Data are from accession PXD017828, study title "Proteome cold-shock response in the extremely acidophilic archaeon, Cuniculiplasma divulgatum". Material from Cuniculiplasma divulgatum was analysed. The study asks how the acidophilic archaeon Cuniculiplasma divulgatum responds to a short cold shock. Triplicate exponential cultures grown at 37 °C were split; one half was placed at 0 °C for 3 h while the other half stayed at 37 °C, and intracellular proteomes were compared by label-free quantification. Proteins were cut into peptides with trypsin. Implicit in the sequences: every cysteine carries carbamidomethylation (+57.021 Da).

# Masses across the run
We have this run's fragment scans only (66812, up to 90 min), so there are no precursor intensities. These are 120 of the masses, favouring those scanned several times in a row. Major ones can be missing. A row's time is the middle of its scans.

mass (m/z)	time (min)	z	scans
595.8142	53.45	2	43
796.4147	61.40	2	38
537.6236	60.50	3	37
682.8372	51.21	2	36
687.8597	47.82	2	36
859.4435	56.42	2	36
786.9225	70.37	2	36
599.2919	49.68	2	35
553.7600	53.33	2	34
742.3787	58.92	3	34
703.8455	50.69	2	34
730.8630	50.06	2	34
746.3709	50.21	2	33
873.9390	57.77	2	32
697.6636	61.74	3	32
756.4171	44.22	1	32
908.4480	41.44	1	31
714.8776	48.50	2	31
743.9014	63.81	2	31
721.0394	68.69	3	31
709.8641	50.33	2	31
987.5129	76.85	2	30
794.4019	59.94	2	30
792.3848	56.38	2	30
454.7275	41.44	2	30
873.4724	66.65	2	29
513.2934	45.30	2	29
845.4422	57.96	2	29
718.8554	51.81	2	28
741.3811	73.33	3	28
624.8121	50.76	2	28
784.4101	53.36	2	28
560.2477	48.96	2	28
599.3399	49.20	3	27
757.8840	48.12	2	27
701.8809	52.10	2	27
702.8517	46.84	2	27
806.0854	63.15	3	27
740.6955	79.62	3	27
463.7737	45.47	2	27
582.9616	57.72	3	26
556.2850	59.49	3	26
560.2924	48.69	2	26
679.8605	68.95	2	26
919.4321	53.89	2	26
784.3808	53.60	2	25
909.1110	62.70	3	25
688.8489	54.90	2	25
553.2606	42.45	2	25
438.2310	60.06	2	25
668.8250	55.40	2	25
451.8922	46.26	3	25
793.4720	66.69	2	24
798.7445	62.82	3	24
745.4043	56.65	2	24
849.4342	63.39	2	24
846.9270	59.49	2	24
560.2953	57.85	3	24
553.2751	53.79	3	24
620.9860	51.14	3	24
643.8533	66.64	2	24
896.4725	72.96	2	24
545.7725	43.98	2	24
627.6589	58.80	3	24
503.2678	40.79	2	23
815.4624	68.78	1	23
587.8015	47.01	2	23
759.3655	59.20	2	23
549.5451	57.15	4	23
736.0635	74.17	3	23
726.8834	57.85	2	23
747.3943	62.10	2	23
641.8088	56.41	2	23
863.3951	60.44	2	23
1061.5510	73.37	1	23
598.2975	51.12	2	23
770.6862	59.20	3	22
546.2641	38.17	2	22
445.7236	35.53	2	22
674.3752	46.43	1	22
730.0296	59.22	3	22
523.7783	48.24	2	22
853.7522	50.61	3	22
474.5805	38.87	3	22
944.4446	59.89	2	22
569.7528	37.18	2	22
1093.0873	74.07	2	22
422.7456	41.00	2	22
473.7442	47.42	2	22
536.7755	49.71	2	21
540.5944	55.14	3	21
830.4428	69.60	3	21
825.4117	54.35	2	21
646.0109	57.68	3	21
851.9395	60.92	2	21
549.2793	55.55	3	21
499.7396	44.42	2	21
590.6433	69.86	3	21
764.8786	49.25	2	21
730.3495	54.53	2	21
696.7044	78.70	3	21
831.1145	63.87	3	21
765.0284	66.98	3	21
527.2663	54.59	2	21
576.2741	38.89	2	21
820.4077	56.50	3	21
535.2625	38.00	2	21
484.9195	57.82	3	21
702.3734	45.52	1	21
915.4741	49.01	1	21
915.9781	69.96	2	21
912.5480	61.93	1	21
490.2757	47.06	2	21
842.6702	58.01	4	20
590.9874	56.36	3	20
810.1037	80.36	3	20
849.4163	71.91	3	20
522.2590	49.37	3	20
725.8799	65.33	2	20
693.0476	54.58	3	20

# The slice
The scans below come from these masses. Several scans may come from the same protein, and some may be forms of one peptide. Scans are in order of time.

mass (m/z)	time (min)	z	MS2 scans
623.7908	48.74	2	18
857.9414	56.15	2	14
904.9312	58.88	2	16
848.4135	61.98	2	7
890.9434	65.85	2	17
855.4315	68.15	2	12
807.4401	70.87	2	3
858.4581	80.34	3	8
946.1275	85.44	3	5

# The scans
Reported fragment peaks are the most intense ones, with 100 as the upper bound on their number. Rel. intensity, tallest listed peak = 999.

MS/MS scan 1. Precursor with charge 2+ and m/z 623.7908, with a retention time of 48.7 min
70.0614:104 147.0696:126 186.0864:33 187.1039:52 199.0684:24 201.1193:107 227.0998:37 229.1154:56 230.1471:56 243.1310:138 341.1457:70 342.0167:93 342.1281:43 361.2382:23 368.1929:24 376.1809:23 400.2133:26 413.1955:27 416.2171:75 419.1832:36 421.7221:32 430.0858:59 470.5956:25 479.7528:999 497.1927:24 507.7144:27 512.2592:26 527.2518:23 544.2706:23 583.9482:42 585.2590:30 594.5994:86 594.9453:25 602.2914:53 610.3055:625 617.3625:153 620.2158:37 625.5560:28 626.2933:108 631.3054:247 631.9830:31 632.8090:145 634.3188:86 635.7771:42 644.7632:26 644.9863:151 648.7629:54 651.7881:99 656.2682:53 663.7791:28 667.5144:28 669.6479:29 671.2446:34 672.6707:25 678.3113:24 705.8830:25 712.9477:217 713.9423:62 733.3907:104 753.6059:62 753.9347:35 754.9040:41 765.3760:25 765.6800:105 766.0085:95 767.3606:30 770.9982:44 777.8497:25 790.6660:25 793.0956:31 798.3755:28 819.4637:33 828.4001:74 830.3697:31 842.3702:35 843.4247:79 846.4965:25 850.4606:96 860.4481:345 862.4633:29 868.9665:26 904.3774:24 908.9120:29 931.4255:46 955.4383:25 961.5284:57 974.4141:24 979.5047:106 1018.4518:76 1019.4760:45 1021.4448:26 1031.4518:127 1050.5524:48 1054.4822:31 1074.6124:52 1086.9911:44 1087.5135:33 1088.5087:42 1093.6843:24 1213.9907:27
Peptide: no confident match

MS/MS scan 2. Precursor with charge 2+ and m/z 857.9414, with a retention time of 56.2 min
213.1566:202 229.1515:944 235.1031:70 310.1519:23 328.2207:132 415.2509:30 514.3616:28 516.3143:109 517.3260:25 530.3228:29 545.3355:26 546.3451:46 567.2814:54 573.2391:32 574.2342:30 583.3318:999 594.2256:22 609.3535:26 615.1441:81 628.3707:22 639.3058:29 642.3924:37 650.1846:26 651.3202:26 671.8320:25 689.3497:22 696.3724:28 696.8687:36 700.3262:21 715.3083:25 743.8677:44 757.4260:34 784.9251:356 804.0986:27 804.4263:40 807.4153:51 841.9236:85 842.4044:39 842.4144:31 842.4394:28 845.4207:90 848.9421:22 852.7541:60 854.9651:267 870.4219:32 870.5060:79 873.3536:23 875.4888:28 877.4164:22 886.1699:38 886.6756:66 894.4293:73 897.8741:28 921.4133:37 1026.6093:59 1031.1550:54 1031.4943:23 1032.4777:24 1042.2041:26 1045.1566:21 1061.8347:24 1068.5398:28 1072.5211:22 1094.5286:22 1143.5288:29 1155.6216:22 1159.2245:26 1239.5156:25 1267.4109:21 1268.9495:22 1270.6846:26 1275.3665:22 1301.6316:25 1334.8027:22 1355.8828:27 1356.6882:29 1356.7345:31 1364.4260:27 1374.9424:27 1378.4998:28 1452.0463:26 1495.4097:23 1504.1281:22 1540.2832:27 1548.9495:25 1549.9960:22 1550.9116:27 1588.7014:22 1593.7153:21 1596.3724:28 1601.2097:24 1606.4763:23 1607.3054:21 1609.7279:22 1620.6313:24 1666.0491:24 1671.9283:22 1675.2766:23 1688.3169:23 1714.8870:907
Peptide: LNSMNEGVIDPSIVAR
How sure: highly likely, 90%
Could also be: n/a
Source protein: Glutamyl-tRNA(Gln) amidotransferase subunit E (gatE, A0A1N5WAV5)
Annotation:
545.3355  y(5)
642.3924  y(6)
757.4260  y(7)
848.9421  parent-18(2+)
870.5060  y(8)
1026.6093  y(10)
1155.6216  y(11)
1714.8870  parent

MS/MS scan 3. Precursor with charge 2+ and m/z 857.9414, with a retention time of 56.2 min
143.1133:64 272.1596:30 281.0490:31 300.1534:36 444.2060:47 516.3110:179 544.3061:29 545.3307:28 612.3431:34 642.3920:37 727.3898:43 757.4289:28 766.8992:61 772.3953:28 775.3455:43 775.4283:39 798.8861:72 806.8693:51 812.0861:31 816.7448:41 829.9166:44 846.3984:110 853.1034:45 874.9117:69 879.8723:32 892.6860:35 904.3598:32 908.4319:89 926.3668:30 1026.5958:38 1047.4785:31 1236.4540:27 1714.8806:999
The same precursor as scan 2 and at about the same time. The peaks in common include scan 2's y(5), y(6), y(7) and y(10).
Peptide: LNSMNEGVIDPSIVAR
How sure: highly likely, 90%
Could also be: n/a
Source protein: Glutamyl-tRNA(Gln) amidotransferase subunit E (gatE, A0A1N5WAV5)
Annotation:
545.3307  y(5)
642.3920  y(6)
757.4289  y(7)
1026.5958  y(10)
1714.8806  parent

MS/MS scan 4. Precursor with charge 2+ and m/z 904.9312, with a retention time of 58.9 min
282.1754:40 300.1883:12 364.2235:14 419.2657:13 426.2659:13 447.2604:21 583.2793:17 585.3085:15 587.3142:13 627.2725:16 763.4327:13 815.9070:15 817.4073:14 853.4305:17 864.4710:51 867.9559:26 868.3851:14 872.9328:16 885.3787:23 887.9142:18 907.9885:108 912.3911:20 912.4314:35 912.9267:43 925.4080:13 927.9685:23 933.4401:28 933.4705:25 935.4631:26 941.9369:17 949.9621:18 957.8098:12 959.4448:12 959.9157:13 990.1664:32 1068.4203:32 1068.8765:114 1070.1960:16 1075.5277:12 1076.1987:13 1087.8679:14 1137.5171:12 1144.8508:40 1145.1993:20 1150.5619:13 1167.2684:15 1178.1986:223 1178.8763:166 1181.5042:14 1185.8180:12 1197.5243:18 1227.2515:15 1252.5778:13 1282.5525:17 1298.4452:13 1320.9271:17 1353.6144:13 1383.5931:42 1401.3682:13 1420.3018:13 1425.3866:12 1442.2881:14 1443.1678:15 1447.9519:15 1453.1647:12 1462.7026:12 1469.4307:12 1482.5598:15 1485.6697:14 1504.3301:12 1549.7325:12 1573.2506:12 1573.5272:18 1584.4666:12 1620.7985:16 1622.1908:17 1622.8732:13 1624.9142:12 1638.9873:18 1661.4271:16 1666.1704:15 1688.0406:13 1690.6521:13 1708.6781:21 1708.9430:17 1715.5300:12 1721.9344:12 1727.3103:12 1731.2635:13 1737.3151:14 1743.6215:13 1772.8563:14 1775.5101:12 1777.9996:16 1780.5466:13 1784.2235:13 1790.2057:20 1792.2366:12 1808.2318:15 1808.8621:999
Peptide: ALAGITTICLEEDSCR
How sure: highly likely, 90%
Could also be: n/a
Source protein: Glutamyl-tRNA(Gln) amidotransferase subunit E (gatE, A0A1N5WAV5)
Annotation:
1068.4203  y(8)
1181.5042  y(9)
1282.5525  y(10)
1383.5931  y(11)
1808.8621  parent

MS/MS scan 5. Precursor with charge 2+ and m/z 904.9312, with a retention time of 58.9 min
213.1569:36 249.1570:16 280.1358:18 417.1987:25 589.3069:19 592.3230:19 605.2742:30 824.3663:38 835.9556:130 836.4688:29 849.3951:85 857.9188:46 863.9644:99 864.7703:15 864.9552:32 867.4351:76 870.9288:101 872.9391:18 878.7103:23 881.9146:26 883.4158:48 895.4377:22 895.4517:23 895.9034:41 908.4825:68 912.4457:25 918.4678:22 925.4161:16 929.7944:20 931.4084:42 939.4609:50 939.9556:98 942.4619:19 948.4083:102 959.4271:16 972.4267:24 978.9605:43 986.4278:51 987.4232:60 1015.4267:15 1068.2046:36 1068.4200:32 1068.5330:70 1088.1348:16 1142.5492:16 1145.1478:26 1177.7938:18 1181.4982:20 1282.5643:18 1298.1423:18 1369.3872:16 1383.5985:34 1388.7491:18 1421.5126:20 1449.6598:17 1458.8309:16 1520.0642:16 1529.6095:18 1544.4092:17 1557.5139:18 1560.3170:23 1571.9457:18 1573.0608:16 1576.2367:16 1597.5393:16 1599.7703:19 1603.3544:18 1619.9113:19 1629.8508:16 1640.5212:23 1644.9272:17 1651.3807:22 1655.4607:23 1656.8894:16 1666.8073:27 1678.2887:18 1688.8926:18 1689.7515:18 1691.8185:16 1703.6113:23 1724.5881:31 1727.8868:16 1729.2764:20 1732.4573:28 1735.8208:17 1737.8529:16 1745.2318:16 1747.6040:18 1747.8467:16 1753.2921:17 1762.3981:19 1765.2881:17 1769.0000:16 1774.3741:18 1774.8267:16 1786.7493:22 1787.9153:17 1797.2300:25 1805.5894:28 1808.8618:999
The same precursor as scan 4 and at about the same time. Recurring here: scan 4's y(8), y(9), y(10) and y(11).
Peptide: ALAGITTICLEEDSCR
How sure: highly likely, 90%
Could also be: n/a
Source protein: Glutamyl-tRNA(Gln) amidotransferase subunit E (gatE, A0A1N5WAV5)
Annotation:
1068.4200  y(8)
1181.4982  y(9)
1282.5643  y(10)
1383.5985  y(11)
1808.8618  parent

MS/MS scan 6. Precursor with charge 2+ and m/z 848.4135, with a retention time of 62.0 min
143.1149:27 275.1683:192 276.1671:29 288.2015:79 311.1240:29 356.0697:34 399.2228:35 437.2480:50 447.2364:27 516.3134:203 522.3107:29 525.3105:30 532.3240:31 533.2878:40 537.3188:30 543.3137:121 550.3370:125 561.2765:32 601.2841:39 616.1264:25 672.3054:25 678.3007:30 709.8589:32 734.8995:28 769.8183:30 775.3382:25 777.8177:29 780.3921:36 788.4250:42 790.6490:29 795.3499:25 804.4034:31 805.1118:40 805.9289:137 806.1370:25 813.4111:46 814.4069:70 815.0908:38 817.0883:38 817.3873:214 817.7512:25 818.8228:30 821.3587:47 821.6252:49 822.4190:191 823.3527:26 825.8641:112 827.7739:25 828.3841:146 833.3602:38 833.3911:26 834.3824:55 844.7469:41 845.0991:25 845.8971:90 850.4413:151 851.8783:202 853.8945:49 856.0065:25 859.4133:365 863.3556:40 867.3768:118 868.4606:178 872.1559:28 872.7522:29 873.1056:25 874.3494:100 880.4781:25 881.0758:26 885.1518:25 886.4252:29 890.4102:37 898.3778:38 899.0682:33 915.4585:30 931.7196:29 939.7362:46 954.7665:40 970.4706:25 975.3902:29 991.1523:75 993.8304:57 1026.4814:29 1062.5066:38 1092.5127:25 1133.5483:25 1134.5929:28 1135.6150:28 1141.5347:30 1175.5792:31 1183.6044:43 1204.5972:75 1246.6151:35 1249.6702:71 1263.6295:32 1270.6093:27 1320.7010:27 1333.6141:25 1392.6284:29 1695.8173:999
Peptide: not identified

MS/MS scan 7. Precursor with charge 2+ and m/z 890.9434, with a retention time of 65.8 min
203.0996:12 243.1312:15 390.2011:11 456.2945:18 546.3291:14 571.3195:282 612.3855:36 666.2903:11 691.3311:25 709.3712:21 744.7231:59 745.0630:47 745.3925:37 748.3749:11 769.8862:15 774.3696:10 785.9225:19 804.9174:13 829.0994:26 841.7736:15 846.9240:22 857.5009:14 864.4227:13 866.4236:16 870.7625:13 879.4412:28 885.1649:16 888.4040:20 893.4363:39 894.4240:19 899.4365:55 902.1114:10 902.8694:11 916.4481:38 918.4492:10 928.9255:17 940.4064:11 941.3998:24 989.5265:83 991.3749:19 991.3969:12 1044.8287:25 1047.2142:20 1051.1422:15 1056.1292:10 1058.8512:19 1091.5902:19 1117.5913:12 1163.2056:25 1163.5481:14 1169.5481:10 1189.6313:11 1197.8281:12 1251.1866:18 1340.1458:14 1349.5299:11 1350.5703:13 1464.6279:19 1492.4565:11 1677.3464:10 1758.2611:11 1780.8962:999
Peptide: LEFSDVTPLLTDTDSK
How sure: highly likely, 90%
Could also be: n/a
Source protein: Glutamyl-tRNA(Gln) amidotransferase subunit E (gatE, A0A1N5WAV5)
Annotation:
243.1312  b(2)
390.2011  b(3)
666.2903  y(6)
691.3311  b(6)
769.8862  y(14)(2+)
774.3696  b(7)-18
989.5265  y(9)
1189.6313  y(11)
1780.8962  parent

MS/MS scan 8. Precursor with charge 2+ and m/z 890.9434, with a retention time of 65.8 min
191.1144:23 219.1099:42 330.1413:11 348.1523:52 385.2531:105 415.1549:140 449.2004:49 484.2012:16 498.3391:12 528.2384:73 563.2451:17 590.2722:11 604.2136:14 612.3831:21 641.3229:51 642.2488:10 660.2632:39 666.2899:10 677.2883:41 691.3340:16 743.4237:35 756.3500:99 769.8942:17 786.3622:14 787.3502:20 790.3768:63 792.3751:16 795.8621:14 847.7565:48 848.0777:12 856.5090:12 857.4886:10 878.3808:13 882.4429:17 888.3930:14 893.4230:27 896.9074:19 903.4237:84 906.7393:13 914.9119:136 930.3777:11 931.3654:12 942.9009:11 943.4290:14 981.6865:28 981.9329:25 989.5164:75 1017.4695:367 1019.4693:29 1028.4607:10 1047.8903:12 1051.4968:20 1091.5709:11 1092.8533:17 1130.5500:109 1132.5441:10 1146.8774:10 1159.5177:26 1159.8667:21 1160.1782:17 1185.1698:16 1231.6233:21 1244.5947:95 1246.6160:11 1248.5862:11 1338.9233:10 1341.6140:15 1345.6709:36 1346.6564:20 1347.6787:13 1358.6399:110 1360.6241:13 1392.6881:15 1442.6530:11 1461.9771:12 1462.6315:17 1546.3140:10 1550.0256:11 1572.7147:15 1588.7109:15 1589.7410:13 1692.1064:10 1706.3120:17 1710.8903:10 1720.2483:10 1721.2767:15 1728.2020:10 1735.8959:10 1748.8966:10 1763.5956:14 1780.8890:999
The same precursor as scan 7 and at about the same time. The peaks in common include that scan's b(6), y(6), y(9) and y(14)(2+).
Peptide: LEFSDVTPLLTDTDSK
How sure: highly likely, 90%
Could also be: n/a
Source protein: Glutamyl-tRNA(Gln) amidotransferase subunit E (gatE, A0A1N5WAV5)
Annotation:
666.2899  y(6)
691.3340  b(6)
769.8942  y(14)(2+)
792.3751  b(7)
882.4429  parent-17(2+)
989.5164  y(9)
1780.8890  parent

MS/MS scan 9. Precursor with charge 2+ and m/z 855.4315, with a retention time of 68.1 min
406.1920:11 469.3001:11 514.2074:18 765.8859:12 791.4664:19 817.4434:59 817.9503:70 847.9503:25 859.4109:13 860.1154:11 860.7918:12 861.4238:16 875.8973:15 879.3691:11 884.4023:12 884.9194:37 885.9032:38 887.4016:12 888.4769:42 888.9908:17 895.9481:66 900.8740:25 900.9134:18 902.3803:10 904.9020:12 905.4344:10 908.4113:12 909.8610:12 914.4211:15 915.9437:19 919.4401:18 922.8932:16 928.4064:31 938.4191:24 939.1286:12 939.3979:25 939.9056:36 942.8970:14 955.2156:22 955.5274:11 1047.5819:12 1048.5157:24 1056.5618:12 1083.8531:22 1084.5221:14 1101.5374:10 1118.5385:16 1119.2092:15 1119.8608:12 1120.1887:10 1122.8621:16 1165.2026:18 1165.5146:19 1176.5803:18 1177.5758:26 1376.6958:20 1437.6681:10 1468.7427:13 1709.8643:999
Peptide: YGISIQDAETIISDGK
How sure: highly likely, 90%
Could also be: n/a
Source protein: Glutamyl-tRNA(Gln) amidotransferase subunit E (gatE, A0A1N5WAV5)
Annotation:
406.1920  y(4)
1048.5157  y(10)
1176.5803  y(11)
1177.5758  y(11) 13C
1376.6958  y(13)
1709.8643  parent

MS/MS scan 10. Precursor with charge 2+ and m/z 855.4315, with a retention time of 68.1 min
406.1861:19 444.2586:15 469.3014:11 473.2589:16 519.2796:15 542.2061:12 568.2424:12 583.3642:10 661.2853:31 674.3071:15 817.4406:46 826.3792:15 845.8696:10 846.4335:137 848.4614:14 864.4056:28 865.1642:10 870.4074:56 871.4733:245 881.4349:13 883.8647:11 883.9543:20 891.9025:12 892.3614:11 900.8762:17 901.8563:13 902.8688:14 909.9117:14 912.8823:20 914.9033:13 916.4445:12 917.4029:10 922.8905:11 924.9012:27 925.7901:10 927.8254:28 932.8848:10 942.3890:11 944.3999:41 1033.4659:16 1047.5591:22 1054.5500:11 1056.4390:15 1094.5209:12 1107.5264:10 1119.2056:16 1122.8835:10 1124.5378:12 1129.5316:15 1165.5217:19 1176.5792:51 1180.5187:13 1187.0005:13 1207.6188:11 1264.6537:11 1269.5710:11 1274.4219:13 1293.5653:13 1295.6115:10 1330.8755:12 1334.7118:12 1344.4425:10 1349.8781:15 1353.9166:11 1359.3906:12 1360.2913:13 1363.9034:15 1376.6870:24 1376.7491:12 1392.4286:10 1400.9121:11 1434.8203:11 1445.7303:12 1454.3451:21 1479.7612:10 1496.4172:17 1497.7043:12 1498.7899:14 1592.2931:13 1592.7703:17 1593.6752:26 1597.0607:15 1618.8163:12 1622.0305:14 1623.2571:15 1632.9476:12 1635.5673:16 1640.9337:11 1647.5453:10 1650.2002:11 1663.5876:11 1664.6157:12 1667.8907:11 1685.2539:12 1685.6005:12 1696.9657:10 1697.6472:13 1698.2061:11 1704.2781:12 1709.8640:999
Same precursor as scan 9 and at about the same time. Shared peaks include scan 9's y(4), y(11) and y(13).
Peptide: YGISIQDAETIISDGK
How sure: highly likely, 90%
Could also be: n/a
Source protein: Glutamyl-tRNA(Gln) amidotransferase subunit E (gatE, A0A1N5WAV5)
Annotation:
406.1861  y(4)
519.2796  y(5)
846.4335  parent-18(2+)
916.4445  y(9)-17
1176.5792  y(11)
1376.6870  y(13)
1709.8640  parent

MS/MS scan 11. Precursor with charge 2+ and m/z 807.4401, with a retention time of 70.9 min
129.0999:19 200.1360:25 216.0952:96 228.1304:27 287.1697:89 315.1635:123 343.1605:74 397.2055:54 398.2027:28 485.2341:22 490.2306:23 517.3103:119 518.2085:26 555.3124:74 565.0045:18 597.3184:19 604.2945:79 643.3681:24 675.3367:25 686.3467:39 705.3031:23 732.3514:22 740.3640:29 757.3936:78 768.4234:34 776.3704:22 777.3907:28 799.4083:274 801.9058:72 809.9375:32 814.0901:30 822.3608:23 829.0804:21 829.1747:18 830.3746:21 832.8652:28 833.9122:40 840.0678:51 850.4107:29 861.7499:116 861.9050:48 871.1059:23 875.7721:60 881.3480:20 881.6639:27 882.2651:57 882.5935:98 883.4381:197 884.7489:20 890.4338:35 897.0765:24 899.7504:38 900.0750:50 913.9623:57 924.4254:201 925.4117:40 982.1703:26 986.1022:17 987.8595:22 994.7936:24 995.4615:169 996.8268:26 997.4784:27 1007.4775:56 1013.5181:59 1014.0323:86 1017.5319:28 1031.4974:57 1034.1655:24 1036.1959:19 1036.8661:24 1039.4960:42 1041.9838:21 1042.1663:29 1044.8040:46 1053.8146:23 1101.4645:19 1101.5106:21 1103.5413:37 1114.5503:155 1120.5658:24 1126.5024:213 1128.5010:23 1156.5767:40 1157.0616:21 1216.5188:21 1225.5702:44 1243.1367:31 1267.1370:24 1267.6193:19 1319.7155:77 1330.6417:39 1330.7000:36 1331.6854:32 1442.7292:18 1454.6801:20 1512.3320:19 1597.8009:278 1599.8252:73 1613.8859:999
Peptide: LGLPLIEISTSPDMK
How sure: highly likely, 90%
Could also be: n/a
Source protein: Glutamyl-tRNA(Gln) amidotransferase subunit E (gatE, A0A1N5WAV5)
Annotation:
490.2306  y(4)
1007.4775  y(9)
1103.5413  y(10)-17
1120.5658  y(10)
1330.7000  y(12)
1613.8859  parent

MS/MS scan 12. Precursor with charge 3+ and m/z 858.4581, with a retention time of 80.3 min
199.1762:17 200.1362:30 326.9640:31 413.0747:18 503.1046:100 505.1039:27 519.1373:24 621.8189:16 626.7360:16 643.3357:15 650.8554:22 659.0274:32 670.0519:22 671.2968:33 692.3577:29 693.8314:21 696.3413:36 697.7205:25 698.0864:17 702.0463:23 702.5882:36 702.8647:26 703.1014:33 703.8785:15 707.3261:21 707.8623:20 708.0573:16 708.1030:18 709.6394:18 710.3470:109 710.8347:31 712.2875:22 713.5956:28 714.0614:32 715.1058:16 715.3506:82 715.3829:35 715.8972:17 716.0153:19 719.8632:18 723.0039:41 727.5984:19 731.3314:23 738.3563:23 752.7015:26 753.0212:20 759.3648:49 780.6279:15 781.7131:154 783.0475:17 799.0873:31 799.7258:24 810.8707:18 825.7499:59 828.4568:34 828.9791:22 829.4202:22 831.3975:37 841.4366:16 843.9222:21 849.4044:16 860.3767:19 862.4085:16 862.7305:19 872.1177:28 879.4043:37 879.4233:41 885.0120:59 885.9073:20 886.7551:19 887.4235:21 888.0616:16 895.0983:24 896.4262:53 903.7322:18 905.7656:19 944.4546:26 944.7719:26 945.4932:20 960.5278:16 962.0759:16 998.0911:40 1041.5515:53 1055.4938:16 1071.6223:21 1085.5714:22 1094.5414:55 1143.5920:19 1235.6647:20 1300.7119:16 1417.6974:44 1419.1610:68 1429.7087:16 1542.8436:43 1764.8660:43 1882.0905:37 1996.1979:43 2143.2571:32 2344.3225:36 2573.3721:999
Peptide: DNDSFLLLIIEPDKVQDASTVIK
How sure: highly likely, 90%
Could also be: n/a
Source protein: Glutamyl-tRNA(Gln) amidotransferase subunit E (gatE, A0A1N5WAV5)
Annotation:
650.8554  y(12)(2+)
715.3829  y(13)(2+)
828.4568  y(15)(2+)
885.0120  y(16)(2+)
960.5278  y(9)
998.0911  y(18)(2+)
1071.6223  y(19)(2+)
1300.7119  y(12)
1542.8436  y(14)
1882.0905  y(17)
2344.3225  y(21)
2573.3721  parent

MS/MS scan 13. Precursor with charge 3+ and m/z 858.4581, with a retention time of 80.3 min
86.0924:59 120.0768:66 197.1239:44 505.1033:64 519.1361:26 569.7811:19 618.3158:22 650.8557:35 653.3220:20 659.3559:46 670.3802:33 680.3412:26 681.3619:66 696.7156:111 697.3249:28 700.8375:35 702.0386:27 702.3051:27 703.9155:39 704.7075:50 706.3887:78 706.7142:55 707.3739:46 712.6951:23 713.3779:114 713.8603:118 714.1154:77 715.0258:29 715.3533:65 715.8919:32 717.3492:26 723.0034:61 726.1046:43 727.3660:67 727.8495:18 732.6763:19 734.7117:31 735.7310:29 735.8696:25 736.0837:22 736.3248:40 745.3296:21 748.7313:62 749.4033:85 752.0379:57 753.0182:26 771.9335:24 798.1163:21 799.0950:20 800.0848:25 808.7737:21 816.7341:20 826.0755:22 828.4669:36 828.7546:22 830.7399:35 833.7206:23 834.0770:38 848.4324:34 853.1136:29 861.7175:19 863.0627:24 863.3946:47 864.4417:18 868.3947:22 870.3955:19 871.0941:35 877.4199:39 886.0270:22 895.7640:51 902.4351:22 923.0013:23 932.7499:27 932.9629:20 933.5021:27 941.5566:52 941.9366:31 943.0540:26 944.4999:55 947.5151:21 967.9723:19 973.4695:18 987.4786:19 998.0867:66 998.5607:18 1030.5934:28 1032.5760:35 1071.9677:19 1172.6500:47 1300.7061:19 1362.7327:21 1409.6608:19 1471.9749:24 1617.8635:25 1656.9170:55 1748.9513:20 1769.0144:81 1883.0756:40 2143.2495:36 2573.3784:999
Same precursor as scan 12 and at about the same time. Recurring here: that scan's y(12), y(12)(2+), y(15)(2+) and y(18)(2+).
Peptide: DNDSFLLLIIEPDKVQDASTVIK
How sure: highly likely, 90%
Could also be: n/a
Source protein: Glutamyl-tRNA(Gln) amidotransferase subunit E (gatE, A0A1N5WAV5)
Annotation:
650.8557  y(12)(2+)
706.3887  y(13)-18(2+)
771.9335  y(14)(2+)
828.4669  y(15)(2+)
848.4324  b(15)-17(2+)
941.5566  y(17)(2+)
998.0867  y(18)(2+)
1172.6500  y(21)(2+)
1300.7061  y(12)
1769.0144  y(16)
2573.3784  parent

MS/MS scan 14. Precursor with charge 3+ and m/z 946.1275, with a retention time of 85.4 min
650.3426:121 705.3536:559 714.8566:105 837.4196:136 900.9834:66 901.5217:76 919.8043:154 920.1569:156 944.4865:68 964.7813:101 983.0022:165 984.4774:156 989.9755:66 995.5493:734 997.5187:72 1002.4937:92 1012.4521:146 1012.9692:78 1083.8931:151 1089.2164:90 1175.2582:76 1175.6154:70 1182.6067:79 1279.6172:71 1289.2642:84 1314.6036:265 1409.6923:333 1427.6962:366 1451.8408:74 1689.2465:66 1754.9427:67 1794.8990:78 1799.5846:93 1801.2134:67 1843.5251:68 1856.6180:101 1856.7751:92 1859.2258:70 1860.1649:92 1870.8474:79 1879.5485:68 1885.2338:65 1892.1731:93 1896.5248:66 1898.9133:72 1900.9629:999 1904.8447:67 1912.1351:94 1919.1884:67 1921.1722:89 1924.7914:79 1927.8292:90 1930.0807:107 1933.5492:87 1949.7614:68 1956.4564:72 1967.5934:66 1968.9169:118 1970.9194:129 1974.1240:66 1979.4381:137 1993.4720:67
Peptide: IDGQILEEASEEIPEGLESFTSSISR
How sure: about even, 60%
Could also be: something unlisted - about even, 40%
Source protein: Glutamyl-tRNA(Gln) amidotransferase subunit E (gatE, A0A1N5WAV5), if the peptide is right
Annotation:
650.3426  y(6)
705.3536  y(13)(2+)
1314.6036  b(12)
1409.6923  y(13)
1427.6962  b(13)

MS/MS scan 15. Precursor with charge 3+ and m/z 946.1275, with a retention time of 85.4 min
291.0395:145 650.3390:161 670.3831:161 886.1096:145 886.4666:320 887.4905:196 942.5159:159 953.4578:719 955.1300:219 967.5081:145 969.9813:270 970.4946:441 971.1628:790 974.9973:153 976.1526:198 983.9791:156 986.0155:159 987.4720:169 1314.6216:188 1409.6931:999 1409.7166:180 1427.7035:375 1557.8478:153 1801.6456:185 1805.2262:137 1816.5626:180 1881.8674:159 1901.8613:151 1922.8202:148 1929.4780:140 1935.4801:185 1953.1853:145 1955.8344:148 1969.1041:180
Peptide: IDGQILEEASEEIPEGLESFTSSISR
How sure: about even, 60%
Could also be: something unlisted - about even, 40%
Source protein: Glutamyl-tRNA(Gln) amidotransferase subunit E (gatE, A0A1N5WAV5), if the peptide is right
Annotation:
650.3390  y(6)
969.9813  y(18)(2+)
1314.6216  b(12)
1409.6931  y(13)
1427.7035  b(13)

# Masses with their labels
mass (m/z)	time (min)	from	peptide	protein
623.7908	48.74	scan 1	unknown	-
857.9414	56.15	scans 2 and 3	LNSMNEGVIDPSIVAR	gatE
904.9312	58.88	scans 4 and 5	ALAGITTICLEEDSCR	gatE
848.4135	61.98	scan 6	unknown	-
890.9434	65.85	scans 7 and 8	LEFSDVTPLLTDTDSK	gatE
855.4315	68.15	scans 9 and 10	YGISIQDAETIISDGK	gatE
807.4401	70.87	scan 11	LGLPLIEISTSPDMK	gatE
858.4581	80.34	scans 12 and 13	DNDSFLLLIIEPDKVQDASTVIK	gatE
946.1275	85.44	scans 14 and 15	IDGQILEEASEEIPEGLESFTSSISR (uncertain)	gatE, if the peptide is right

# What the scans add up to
- Scans 2, 3, 4, 5, 7, 8, 9, 10, 11, 12 and 13: 6 peptides of Glutamyl-tRNA(Gln) amidotransferase subunit E (gatE, A0A1N5WAV5). These scans cover residues 142-157, 173-187, 270-285, 359-381, 454-469 and 578-593 of its 604 residues. Scans 14 and 15 may belong here too.